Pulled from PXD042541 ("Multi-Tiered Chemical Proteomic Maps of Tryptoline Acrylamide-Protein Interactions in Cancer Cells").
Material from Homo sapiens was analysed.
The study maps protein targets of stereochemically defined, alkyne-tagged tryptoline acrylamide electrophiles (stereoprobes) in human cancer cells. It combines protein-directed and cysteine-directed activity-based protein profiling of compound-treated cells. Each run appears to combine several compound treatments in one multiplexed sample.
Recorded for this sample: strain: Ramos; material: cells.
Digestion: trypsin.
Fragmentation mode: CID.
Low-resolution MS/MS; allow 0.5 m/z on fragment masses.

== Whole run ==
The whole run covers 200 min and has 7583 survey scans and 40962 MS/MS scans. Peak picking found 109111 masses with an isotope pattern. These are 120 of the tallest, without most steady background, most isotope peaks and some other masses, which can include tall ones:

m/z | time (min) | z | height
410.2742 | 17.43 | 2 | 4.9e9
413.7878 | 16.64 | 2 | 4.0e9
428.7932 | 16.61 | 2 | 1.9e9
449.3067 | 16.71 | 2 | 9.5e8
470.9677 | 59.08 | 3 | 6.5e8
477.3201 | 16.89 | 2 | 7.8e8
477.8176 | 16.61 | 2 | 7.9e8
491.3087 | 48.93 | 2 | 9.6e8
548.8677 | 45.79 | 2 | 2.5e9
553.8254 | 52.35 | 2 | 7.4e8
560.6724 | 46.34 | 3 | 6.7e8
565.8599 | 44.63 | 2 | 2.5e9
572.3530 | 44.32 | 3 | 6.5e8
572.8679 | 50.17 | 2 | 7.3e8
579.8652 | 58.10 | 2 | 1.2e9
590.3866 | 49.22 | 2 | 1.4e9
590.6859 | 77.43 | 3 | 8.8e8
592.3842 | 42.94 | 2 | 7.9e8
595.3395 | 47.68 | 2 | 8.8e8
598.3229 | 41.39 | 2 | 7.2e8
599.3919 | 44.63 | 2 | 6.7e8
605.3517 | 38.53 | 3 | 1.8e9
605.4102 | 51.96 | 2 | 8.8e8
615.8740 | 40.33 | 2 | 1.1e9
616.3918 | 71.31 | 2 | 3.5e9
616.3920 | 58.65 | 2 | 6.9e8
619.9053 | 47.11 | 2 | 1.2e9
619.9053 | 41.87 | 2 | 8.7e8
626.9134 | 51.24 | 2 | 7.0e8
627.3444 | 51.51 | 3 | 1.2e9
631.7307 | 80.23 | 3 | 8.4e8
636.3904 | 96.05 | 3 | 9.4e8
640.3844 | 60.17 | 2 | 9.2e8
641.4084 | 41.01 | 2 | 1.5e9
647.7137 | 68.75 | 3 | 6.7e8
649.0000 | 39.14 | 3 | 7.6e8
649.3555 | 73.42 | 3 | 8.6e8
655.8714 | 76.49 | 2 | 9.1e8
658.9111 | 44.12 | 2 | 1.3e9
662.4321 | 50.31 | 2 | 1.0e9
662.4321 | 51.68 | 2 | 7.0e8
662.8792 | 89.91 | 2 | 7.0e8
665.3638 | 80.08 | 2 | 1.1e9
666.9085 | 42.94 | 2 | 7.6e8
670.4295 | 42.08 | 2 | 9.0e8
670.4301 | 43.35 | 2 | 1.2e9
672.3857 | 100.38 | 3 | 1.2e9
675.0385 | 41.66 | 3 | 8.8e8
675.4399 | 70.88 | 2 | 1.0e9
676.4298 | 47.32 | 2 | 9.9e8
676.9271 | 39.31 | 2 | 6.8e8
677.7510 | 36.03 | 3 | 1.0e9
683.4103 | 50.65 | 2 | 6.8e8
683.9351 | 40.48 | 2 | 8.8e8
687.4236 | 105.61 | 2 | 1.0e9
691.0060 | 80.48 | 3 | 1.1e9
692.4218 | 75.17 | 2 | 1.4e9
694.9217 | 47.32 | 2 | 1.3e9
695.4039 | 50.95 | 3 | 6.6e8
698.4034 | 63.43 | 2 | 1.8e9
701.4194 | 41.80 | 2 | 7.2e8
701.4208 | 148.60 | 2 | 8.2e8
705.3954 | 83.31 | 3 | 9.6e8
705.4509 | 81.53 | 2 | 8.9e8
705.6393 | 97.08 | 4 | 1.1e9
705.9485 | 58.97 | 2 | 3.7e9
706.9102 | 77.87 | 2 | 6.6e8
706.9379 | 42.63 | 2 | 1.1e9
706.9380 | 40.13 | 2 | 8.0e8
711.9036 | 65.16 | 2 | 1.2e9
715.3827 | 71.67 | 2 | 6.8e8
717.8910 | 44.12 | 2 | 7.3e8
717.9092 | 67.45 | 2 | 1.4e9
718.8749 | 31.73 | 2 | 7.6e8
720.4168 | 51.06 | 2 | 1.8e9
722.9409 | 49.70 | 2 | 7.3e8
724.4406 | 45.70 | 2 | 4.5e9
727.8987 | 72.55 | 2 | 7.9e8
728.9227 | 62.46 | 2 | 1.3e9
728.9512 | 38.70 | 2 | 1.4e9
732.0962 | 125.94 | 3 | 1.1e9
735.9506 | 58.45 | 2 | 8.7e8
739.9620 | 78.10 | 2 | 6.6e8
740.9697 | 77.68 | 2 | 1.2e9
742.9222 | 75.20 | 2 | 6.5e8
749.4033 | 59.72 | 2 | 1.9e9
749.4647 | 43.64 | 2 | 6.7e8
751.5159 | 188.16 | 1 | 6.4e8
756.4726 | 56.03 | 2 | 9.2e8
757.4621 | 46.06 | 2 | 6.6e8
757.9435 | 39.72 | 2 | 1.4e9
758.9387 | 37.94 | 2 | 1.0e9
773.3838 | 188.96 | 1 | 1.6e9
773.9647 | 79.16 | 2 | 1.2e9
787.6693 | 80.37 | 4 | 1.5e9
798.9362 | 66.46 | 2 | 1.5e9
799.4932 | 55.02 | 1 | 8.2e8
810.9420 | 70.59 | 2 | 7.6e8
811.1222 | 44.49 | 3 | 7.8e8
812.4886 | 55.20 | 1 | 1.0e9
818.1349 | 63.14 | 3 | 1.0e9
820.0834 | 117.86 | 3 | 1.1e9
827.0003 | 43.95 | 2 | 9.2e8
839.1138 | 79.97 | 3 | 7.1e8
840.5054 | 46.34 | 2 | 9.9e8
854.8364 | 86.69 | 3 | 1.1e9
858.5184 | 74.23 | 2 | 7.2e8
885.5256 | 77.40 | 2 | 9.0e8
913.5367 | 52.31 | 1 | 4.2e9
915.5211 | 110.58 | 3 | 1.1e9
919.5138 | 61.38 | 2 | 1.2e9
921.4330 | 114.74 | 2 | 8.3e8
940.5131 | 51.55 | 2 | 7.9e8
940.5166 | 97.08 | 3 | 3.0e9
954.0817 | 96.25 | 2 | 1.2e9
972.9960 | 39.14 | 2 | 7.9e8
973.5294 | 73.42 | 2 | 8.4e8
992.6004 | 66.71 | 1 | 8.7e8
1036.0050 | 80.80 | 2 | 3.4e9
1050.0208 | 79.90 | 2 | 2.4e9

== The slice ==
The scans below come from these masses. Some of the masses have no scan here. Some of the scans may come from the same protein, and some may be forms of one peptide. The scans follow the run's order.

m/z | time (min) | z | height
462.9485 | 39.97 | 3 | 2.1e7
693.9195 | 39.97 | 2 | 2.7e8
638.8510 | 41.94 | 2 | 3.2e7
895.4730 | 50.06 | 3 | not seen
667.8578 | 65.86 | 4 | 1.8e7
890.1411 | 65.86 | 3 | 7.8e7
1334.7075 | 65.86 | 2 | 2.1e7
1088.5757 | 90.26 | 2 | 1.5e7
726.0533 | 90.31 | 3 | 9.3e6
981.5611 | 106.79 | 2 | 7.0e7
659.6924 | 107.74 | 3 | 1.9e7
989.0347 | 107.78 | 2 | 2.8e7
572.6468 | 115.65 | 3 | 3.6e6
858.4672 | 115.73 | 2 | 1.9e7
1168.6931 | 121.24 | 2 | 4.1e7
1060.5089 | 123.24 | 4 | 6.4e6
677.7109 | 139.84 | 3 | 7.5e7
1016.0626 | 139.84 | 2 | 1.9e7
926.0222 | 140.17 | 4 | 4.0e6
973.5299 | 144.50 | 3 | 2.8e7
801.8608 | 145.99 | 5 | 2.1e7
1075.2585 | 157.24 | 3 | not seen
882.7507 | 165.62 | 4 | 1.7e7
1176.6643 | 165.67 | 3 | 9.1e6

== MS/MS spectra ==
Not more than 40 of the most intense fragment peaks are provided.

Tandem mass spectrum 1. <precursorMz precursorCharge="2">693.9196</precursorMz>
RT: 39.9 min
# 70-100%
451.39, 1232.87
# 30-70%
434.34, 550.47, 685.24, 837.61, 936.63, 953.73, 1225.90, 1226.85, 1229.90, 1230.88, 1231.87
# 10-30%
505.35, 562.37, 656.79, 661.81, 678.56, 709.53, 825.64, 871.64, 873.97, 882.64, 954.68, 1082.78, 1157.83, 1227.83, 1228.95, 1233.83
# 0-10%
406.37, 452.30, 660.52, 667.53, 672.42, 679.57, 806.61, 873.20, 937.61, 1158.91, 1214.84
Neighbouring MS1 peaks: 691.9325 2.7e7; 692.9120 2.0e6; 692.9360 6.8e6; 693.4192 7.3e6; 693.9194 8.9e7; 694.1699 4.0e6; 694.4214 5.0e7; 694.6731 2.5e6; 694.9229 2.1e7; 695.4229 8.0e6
Fragment ions:
| m/z | ion |
|---|---|
| 451.39 | y1 |
| 953.73 | y6 |
| 936.63 | b6 |
| 434.34 | b1 |
| 837.61 | b5 |
| 550.47 | y2 |
| 685.24 | prec-18^2+ |
| 678.56 | y3 |
| 882.64 | y5 |
| 505.35 | b2 |
| 709.53 | b4 |
| 954.68 | y6 isotope |
| 562.37 | b3 |
| 825.64 | y4 |
| 660.52 | y3-18 |
| 406.37 | a1 |
| 937.61 | b6 isotope |
| 679.57 | y3 isotope |
| 452.30 | y1 isotope |
Proposed sequence: [TMTpro]-EAGFQVK[TMTpro]
Posterior probability: 99%

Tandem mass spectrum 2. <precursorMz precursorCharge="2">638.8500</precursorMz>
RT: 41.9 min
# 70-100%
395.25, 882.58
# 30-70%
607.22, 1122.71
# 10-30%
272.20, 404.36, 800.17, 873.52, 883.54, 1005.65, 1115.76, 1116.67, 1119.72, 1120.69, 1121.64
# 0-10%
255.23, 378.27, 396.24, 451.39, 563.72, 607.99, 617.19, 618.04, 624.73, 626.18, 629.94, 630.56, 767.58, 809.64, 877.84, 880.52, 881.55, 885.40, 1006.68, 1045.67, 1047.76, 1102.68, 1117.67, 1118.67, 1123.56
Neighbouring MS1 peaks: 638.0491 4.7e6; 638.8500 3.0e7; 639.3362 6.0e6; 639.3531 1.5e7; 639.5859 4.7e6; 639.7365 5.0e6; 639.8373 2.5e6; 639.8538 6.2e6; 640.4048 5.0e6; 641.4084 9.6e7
Fragment ions:
| m/z | ion |
|---|---|
| 882.58 | b5 |
| 395.25 | y3 |
| 873.52 | y7 |
| 883.54 | b5 isotope |
| 404.36 | b1 |
| 629.94 | prec-18^2+ |
| 396.24 | y3 isotope |
| 1102.68 | b7 |
| 1045.67 | b6 |
| 378.27 | y3-17 |
| 767.58 | b4 |
Proposed sequence: [TMTpro]-VYSIDYGR
Posterior probability: 99%

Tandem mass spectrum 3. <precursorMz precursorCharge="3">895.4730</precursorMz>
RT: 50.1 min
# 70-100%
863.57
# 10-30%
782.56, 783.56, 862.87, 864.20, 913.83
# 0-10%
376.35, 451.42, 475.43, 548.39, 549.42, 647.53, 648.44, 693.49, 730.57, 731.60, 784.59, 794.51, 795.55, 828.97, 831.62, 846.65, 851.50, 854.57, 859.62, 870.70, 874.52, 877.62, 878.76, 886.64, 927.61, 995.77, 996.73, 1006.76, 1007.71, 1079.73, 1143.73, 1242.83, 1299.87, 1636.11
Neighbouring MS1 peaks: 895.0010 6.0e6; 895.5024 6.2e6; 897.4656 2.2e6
Fragment ions:
| m/z | ion |
|---|---|
| 913.83 | y14^2+ |
| 859.62 | b6 |
| 693.49 | y9^2+ |
| 870.70 | b15-18^2+ |
| 927.61 | y5 |
| 451.42 | y1 |
| 1299.87 | b11 |
| 831.62 | a6 |
| 730.57 | b5 |
| 475.43 | b2 |
| 376.35 | b1 |
Proposed sequence: [TMTpro]-AVPSAEPQAGSPM[Oxidation]TLSC[Carbamidomethyl]QTK[TMTpro]
Posterior probability: 90%

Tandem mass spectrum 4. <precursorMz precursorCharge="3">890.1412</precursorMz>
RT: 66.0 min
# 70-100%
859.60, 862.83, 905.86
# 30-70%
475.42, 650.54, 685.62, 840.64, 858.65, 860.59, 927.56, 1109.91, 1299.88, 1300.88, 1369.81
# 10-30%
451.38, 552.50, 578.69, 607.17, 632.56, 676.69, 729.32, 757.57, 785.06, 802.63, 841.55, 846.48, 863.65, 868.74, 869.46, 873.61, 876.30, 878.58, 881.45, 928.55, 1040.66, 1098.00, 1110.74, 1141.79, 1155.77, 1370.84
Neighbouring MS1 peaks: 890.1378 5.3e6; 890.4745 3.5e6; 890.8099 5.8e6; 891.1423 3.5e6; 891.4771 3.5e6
Relative to scan 3, this peptide measures about 16.00 Da lighter. Recurring here: that scan's b2, b6, b11, y1 and y5. Shifted by that mass, divided by the ion's charge: scan 3's y9^2+ to 685.62, y14^2+ to 905.86.
Fragment ions:
| m/z | ion |
|---|---|
| 859.60 | b6 |
| 905.86 | y14^2+ |
| 862.83 | b15-18^2+ |
| 927.56 | y5 |
| 685.62 | y9^2+ |
| 475.42 | b2 |
| 650.54 | b11^2+ |
| 1109.91 | b19^2+ |
| 1369.81 | y9 |
| 1299.88 | b11 |
| 860.59 | b6 isotope |
| 840.64 | y4 |
| 1300.88 | b11 isotope |
| 451.38 | y1 |
| 1370.84 | y9 isotope |
| 1155.77 | b9 |
| 1098.00 | y18^2+ |
| 757.57 | y11^2+ |
| 552.50 | y2 |
| 928.55 | y5 isotope |
| 729.32 | y10^2+ |
| 607.17 | b10^2+ |
| 1040.66 | y6 |
| 1141.79 | y7 |
Proposed sequence: [TMTpro]-AVPSAEPQAGSPMTLSC[Carbamidomethyl]QTK[TMTpro]
Posterior probability: 99%

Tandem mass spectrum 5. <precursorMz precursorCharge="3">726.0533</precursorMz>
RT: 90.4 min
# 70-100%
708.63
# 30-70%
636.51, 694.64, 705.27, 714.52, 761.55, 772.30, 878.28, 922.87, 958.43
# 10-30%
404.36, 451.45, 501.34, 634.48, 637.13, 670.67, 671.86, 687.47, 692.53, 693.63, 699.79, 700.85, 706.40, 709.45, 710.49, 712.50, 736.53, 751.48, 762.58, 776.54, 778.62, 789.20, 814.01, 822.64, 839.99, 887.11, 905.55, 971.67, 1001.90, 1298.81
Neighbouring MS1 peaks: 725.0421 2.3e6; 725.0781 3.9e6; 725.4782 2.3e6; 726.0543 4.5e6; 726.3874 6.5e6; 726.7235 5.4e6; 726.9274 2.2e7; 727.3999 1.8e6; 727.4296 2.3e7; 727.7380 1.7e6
Fragment ions:
| m/z | ion |
|---|---|
| 708.63 | y13^2+ |
| 636.51 | b9^2+ |
| 761.55 | b5 |
| 958.43 | b16^2+ |
| 705.27 | y7 |
| 878.28 | b14-18^2+ |
| 772.30 | b12^2+ or y14^2+ |
| 922.87 | b15^2+ |
| 762.58 | b5 isotope |
| 905.55 | y9 |
| 700.85 | b10^2+ |
| 634.48 | y6 |
| 776.54 | y8 |
| 1001.90 | b17^2+ |
| 822.64 | b13^2+ |
| 706.40 | y7 isotope |
| 887.11 | b14^2+ |
| 736.53 | b11^2+ |
| 404.36 | y4 |
| 687.47 | y7-18 |
| 971.67 | b7 |
Proposed sequence: [TMTpro]-GTLGQPLNWEAATEAASR
Posterior probability: 90%

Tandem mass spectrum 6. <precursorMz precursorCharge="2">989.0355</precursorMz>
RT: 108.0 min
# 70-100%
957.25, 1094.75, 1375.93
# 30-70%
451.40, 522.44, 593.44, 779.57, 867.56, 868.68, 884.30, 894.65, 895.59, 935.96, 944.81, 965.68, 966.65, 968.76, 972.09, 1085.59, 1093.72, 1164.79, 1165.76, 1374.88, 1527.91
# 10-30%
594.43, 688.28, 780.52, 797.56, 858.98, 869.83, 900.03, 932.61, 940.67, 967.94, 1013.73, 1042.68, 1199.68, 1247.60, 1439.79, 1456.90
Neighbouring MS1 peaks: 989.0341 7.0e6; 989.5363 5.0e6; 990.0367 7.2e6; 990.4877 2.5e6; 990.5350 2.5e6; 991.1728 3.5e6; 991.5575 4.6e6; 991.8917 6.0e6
Fragment ions:
| m/z | ion |
|---|---|
| 965.68 | y6 |
| 451.40 | y1 |
| 894.65 | y5 |
| 1093.72 | y7 |
| 522.44 | y2 |
| 593.44 | y3 |
| 966.65 | y6 isotope |
| 779.57 | y4 |
| 1374.88 | y10 |
| 867.56 | b8-17 |
| 1164.79 | y8 |
| 895.59 | y5 isotope |
| 780.52 | y4 isotope |
| 688.28 | y10^2+ |
| 594.43 | y3 isotope |
Proposed sequence: NFINNPLAQADWAAK[TMTpro]
Posterior probability: 99%

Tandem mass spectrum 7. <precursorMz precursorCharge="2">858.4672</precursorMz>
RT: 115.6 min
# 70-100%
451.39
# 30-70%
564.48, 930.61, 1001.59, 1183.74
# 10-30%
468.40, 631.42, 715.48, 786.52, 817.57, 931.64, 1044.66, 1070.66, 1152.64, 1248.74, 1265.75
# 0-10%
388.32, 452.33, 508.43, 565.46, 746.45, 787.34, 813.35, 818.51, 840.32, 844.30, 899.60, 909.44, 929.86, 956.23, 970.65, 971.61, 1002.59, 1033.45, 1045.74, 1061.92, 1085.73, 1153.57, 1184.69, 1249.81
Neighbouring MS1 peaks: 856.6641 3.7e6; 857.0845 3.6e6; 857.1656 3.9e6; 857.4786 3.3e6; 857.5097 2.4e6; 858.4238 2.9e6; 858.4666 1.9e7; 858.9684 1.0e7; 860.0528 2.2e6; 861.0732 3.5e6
Fragment ions:
| m/z | ion |
|---|---|
| 451.39 | y1 |
| 930.61 | b5 |
| 1001.59 | b6 |
| 564.48 | y2 |
| 715.48 | y3 |
| 786.52 | y4 |
| 817.57 | b4 |
| 468.40 | b1 |
| 1265.75 | b8 |
| 631.42 | b2 |
| 1248.74 | y8 |
| 1152.64 | b7 |
| 931.64 | b5 isotope |
| 746.45 | b3 |
| 1085.73 | y7 |
| 1002.59 | b6 isotope |
| 452.33 | y1 isotope |
| 899.60 | y5 |
| 970.65 | y6 |
| 787.34 | y4 isotope |
| 565.46 | y2 isotope |
| 1249.81 | y8 isotope |
| 818.51 | b4 isotope |
| 971.61 | y6 isotope |
| 1153.57 | b7 isotope |
Proposed sequence: [TMTpro]-YYDAIAC[Trioxidation]LK[TMTpro]
Posterior probability: 90%

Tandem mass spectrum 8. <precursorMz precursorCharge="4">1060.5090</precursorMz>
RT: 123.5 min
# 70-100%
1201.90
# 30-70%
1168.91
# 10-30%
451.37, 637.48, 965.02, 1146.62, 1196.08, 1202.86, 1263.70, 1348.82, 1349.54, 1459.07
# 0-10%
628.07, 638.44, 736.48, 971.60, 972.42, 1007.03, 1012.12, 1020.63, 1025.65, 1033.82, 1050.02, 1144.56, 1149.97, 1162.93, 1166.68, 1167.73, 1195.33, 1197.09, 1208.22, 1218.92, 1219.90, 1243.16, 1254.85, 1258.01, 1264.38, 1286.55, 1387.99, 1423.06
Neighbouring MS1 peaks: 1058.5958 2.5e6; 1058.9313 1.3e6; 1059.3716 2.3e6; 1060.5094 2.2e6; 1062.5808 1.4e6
Fragment ions:
| m/z | ion |
|---|---|
| 637.48 | y2 |
| 1263.70 | b9 |
| 1349.54 | y20-18^2+ |
| 451.37 | y1 |
| 1166.68 | b8 |
| 638.44 | y2 isotope |
| 1423.06 | b23^2+ |
| 736.48 | y3 |
| 1025.65 | a7 |
| 1167.73 | b8 isotope |
Proposed sequence: [TMTpro]-GLSSEFQIPTASEDHSGSYWC[Carbamidomethyl]EAATEDNQVWK[TMTpro] isolated at M+1
Posterior probability: 80%
Close rivals: something unlisted [20%]

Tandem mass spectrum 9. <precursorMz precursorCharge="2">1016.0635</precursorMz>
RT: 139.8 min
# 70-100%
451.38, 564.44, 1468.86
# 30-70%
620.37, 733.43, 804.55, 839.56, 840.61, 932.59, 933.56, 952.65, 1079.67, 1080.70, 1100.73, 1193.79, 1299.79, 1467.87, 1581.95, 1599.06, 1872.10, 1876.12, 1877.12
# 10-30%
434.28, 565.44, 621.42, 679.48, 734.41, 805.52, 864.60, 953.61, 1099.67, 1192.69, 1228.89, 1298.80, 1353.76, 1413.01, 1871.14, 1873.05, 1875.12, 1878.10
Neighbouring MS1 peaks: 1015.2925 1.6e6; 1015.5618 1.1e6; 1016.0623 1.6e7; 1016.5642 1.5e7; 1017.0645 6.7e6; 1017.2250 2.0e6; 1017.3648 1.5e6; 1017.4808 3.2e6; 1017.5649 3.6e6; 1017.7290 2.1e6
Fragment ions:
| m/z | ion |
|---|---|
| 451.38 | y1 |
| 564.44 | y2 |
| 620.37 | b3 |
| 932.59 | b6 |
| 839.56 | y4 |
| 804.55 | b5 |
| 1467.87 | b10 |
| 733.43 | b4 |
| 1079.67 | b7 |
| 952.65 | y5 |
| 565.44 | y2 isotope |
| 805.52 | b5 isotope |
| 1099.67 | y6 |
| 1298.80 | y8 |
| 1192.69 | b8 |
| 621.42 | b3 isotope |
| 434.28 | b1 |
| 679.48 | y3 |
Proposed sequence: [TMTpro]-EGEIAQFLC[Carbamidomethyl]DIK[TMTpro]
Posterior probability: 99%

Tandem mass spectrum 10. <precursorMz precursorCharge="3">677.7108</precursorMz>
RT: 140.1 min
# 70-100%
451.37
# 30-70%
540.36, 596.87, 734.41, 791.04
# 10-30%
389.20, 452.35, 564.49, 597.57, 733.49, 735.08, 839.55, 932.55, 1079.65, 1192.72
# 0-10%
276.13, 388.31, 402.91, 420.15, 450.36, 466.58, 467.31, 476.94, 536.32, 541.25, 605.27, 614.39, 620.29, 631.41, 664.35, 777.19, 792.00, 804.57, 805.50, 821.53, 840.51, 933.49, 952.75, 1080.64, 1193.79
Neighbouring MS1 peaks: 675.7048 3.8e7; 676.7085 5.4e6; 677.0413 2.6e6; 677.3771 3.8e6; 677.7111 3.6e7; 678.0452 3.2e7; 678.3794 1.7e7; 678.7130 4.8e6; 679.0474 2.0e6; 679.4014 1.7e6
The same neutral mass as scan 9, at another charge and at about the same time. The peaks in common include scan 9's b5, b6, b7, b8, y1, y2, y4 and y5.
Fragment ions:
| m/z | ion |
|---|---|
| 451.37 | y1 |
| 791.04 | b11^2+ |
| 540.36 | b7^2+ |
| 596.87 | b8^2+ |
| 734.41 | b10^2+ |
| 564.49 | y2 |
| 839.55 | y4 |
| 932.55 | b6 |
| 733.49 | b4 |
| 1192.72 | b8 |
| 452.35 | y1 isotope |
| 1079.65 | b7 |
| 804.57 | b5 |
| 476.94 | y5^2+ |
| 614.39 | y7^2+ |
| 840.51 | y4 isotope |
| 821.53 | y4-18 |
| 1193.79 | b8 isotope |
| 952.75 | y5 |
| 620.29 | b3 |
| 933.49 | b6 isotope |
| 805.50 | b5 isotope |
| 1080.64 | b7 isotope |
Proposed sequence: [TMTpro]-EGEIAQFLC[Carbamidomethyl]DIK[TMTpro]
Posterior probability: 99%

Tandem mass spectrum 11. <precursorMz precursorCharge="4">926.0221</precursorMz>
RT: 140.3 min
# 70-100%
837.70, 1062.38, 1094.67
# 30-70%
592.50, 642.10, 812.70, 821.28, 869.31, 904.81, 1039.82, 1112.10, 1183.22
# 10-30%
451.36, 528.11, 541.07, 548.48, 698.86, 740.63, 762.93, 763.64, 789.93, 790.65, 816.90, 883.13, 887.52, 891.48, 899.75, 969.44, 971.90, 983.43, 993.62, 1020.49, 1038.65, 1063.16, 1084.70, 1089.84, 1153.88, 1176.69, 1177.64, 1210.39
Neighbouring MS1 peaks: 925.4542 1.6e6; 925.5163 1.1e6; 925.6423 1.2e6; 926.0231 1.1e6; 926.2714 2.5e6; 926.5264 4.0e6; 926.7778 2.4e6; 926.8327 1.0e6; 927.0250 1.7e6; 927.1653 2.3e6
Fragment ions:
| m/z | ion |
|---|---|
| 1094.67 | y22^3+ |
| 1062.38 | y14^2+ |
| 812.70 | y9^2+ |
| 1112.10 | y15^2+ |
| 869.31 | y10^2+ |
| 904.81 | y11^2+ |
| 642.10 | y6^2+ |
| 592.50 | y5^2+ |
| 1039.82 | b17^2+ |
| 762.93 | y8^2+ |
| 451.36 | y1 |
| 1038.65 | y20^3+ |
| 971.90 | y18^3+ |
| 789.93 | b12^2+ |
| 983.43 | b16^2+ |
| 1210.39 | b20^2+ |
| 883.13 | b14^2+ |
| 528.11 | y4^2+ |
| 740.63 | b11^2+ |
| 1153.88 | b19^2+ |
Proposed sequence: SGFEPASLK[TMTpro]EEVGEEAIVELVENGK[TMTpro]K[TMTpro]
Posterior probability: 99%

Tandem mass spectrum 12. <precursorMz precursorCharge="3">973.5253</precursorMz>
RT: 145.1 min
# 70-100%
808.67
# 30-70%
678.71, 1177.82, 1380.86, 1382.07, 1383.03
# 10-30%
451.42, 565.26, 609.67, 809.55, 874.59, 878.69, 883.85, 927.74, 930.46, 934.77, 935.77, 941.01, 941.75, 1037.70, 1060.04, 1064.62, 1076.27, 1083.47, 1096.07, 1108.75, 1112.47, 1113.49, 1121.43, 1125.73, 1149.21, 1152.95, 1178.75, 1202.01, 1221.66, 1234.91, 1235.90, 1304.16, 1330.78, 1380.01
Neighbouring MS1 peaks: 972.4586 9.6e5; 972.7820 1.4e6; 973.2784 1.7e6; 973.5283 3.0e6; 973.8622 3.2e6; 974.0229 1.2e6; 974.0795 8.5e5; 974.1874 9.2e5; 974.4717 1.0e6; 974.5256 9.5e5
Fragment ions:
| m/z | ion |
|---|---|
| 678.71 | y3 |
| 1177.82 | b17^2+ |
| 878.69 | y5 |
| 874.59 | b5 |
| 451.42 | y1 |
| 941.75 | y13^2+ |
| 1108.75 | y7-17 |
| 1234.91 | b18^2+ |
| 1064.62 | b15^2+ |
| 1121.43 | b16^2+ |
| 1202.01 | y17^2+ |
| 1125.73 | y7 |
| 1037.70 | b6 |
Proposed sequence: [TMTpro]-LVVEEYYEVLDHC[Carbamidomethyl]SSILNK[TMTpro]
Posterior probability: 99%

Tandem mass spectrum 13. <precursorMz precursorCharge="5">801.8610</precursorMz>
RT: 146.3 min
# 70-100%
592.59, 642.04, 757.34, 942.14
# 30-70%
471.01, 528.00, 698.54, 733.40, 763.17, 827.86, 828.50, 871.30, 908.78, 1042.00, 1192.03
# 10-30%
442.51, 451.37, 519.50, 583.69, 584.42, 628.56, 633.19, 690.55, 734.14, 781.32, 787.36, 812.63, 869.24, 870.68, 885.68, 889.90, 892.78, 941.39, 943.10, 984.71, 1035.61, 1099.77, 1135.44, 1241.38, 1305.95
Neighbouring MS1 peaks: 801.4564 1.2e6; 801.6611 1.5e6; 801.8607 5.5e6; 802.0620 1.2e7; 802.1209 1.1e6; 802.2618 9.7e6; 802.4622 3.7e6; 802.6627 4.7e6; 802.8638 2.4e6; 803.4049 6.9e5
Relative to scan 11, this peptide measures about 304.21 Da heavier. Shared peaks include that scan's y1, y4^2+, y5^2+, y6^2+, y9^2+ and y10^2+. Shifted by that mass, divided by the ion's charge: that scan's b11^2+ to 892.78, b12^2+ to 942.14, b16^2+ to 1135.44, b17^2+ to 1192.03, b19^2+ to 1305.95.
Fragment ions:
| m/z | ion |
|---|---|
| 942.14 | b12^2+ |
| 592.59 | y5^2+ |
| 642.04 | y6^2+ |
| 827.86 | y17^3+ or b10^2+ |
| 528.00 | y4^2+ |
| 471.01 | y3^2+ |
| 698.54 | y7^2+ |
| 1192.03 | b17^2+ |
| 1135.44 | b16^2+ |
| 451.37 | y1 |
| 442.51 | y2^2+ |
| 812.63 | y9^2+ |
| 1241.38 | b18^2+ |
| 892.78 | b11^2+ |
| 1305.95 | b19^2+ |
| 1099.77 | b15^2+ |
| 869.24 | y10^2+ |
Proposed sequence: [TMTpro]-SGFEPASLK[TMTpro]EEVGEEAIVELVENGK[TMTpro]K[TMTpro]
Posterior probability: 99%

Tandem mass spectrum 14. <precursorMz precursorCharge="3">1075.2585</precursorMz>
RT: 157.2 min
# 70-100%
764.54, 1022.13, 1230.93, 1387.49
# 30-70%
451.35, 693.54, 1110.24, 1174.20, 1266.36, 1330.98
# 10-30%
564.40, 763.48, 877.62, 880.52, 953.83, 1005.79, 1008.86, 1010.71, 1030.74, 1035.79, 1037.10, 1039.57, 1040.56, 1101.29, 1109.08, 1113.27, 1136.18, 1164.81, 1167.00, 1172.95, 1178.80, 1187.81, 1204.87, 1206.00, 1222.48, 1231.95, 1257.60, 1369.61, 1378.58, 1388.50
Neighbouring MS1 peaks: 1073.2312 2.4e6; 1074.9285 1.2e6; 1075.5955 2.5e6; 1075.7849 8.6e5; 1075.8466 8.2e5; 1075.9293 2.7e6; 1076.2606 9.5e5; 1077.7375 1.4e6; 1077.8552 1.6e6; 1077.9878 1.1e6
Fragment ions:
| m/z | ion |
|---|---|
| 1387.49 | b23^2+ |
| 1230.93 | b20^2+ |
| 764.54 | y4 |
| 1330.98 | b22^2+ |
| 1266.36 | b21^2+ |
| 451.35 | y1 |
| 1110.24 | b18^2+ |
| 693.54 | y3 |
| 1174.20 | b19^2+ |
| 564.40 | y2 |
| 1005.79 | y6 |
| 1010.71 | b16^2+ |
| 1204.87 | y8 |
| 877.62 | y5 |
| 1187.81 | y8-17 |
| 1101.29 | b18-18^2+ |
| 1206.00 | y8 isotope |
Proposed sequence: K[TMTpro]LEGDSTDLSDQIAELQAQIAELK[TMTpro]
Posterior probability: 75%
Close rivals: [TMTpro]-KLEGDSTDLSDQIAELQAQIAELK[TMTpro] [15%]

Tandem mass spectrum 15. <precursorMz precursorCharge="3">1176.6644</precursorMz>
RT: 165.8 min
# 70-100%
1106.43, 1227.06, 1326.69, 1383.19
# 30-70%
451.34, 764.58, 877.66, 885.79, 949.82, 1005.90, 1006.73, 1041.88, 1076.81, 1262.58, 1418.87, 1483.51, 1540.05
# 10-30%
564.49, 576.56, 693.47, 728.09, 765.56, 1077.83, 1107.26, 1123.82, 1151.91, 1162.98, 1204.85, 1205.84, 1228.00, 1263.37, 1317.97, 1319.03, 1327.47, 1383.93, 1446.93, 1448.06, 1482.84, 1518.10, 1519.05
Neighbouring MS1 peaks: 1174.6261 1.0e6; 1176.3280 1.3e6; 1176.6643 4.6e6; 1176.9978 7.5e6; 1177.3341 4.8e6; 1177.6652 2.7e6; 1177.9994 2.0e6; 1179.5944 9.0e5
Fragment ions:
| m/z | ion |
|---|---|
| 1383.19 | b20^2+ |
| 1106.43 | b15^2+ |
| 1326.69 | b19^2+ |
| 1227.06 | b17^2+ |
| 1262.58 | b18^2+ |
| 1005.90 | y6 |
| 764.58 | y4 |
| 1041.88 | b14^2+ |
| 1006.73 | y6 isotope |
| 1076.81 | y7 |
| 949.82 | b12^2+ |
| 885.79 | b11^2+ |
| 451.34 | y1 |
| 877.66 | y5 |
| 1204.85 | y8 |
| 1317.97 | y9 |
| 1319.03 | y9 isotope |
| 693.47 | y3 |
| 564.49 | y2 |
| 1077.83 | y7 isotope |
| 1162.98 | b16^2+ |
| 728.09 | b8^2+ |
| 576.56 | b5^2+ |
| 1518.10 | y11 |
| 1519.05 | y11 isotope |
| 1482.84 | b22^2+ |
| 765.56 | y4 isotope |
| 1151.91 | b5 |
| 1123.82 | a5 |
| 1446.93 | y10 |
| 1205.84 | y8 isotope |
| 1448.06 | y10 isotope |
Proposed sequence: [TMTpro]-K[TMTpro]LEGDSTDLSDQIAELQAQIAELK[TMTpro]
Posterior probability: 99%

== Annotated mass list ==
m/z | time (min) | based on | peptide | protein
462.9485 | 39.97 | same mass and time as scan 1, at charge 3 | [TMTpro]-EAGFQVK[TMTpro] | FCRLA
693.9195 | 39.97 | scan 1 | [TMTpro]-EAGFQVK[TMTpro] | FCRLA
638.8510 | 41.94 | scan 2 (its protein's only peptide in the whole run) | [TMTpro]-VYSIDYGR | NVL (rests on one peptide)
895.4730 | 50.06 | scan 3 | [TMTpro]-AVPSAEPQAGSPM[Oxidation]TLSC[Carbamidomethyl]QTK[TMTpro] | FCRLA
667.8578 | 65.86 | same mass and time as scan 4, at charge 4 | [TMTpro]-AVPSAEPQAGSPMTLSC[Carbamidomethyl]QTK[TMTpro] | FCRLA
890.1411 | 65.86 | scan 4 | [TMTpro]-AVPSAEPQAGSPMTLSC[Carbamidomethyl]QTK[TMTpro] | FCRLA
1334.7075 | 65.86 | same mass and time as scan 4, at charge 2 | [TMTpro]-AVPSAEPQAGSPMTLSC[Carbamidomethyl]QTK[TMTpro] | FCRLA
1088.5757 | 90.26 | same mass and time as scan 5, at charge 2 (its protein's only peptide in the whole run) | [TMTpro]-GTLGQPLNWEAATEAASR | SIRT7 (rests on one peptide)
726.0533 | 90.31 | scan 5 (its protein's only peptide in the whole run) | [TMTpro]-GTLGQPLNWEAATEAASR | SIRT7 (rests on one peptide)
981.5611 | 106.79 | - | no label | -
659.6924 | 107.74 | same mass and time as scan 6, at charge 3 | NFINNPLAQADWAAK[TMTpro] | MYH9
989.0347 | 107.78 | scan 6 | NFINNPLAQADWAAK[TMTpro] | MYH9
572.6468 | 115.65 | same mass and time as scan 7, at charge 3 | [TMTpro]-YYDAIAC[Trioxidation]LK[TMTpro] | AIP
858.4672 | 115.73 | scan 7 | [TMTpro]-YYDAIAC[Trioxidation]LK[TMTpro] | AIP
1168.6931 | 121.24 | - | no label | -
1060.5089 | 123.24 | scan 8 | [TMTpro]-GLSSEFQIPTASEDHSGSYWC[Carbamidomethyl]EAATEDNQVWK[TMTpro] isolated at M+1 (uncertain) | FCRLA, if the peptide is right
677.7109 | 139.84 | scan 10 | [TMTpro]-EGEIAQFLC[Carbamidomethyl]DIK[TMTpro] | AIP
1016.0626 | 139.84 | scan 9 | [TMTpro]-EGEIAQFLC[Carbamidomethyl]DIK[TMTpro] | AIP
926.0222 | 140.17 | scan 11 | SGFEPASLK[TMTpro]EEVGEEAIVELVENGK[TMTpro]K[TMTpro] | MYH9
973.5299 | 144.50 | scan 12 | [TMTpro]-LVVEEYYEVLDHC[Carbamidomethyl]SSILNK[TMTpro] | AIP
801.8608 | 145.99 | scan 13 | [TMTpro]-SGFEPASLK[TMTpro]EEVGEEAIVELVENGK[TMTpro]K[TMTpro] | MYH9
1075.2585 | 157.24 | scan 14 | K[TMTpro]LEGDSTDLSDQIAELQAQIAELK[TMTpro] (site uncertain) | MYH9
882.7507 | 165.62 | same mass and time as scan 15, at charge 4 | [TMTpro]-K[TMTpro]LEGDSTDLSDQIAELQAQIAELK[TMTpro] | MYH9
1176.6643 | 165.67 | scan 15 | [TMTpro]-K[TMTpro]LEGDSTDLSDQIAELQAQIAELK[TMTpro] | MYH9

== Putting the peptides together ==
- Scans 1, 3 and 4: 2 peptides of Fc receptor-like A (FCRLA, Q7L513). These scans cover residues 57-63 and 176-195 of its 359 residues. Scan 8 may belong here too.
- Scans 6, 11, 13, 14 and 15: 3 peptides of Myosin-9 (MYH9, P35579). These scans cover residues 15-29, 39-64 and 1052-1075 of its 1960 residues.
- Scans 7, 9, 10 and 12: 3 peptides of AH receptor-interacting protein (AIP, O00170). These scans cover residues 82-93, 202-210 and 242-260 of its 330 residues.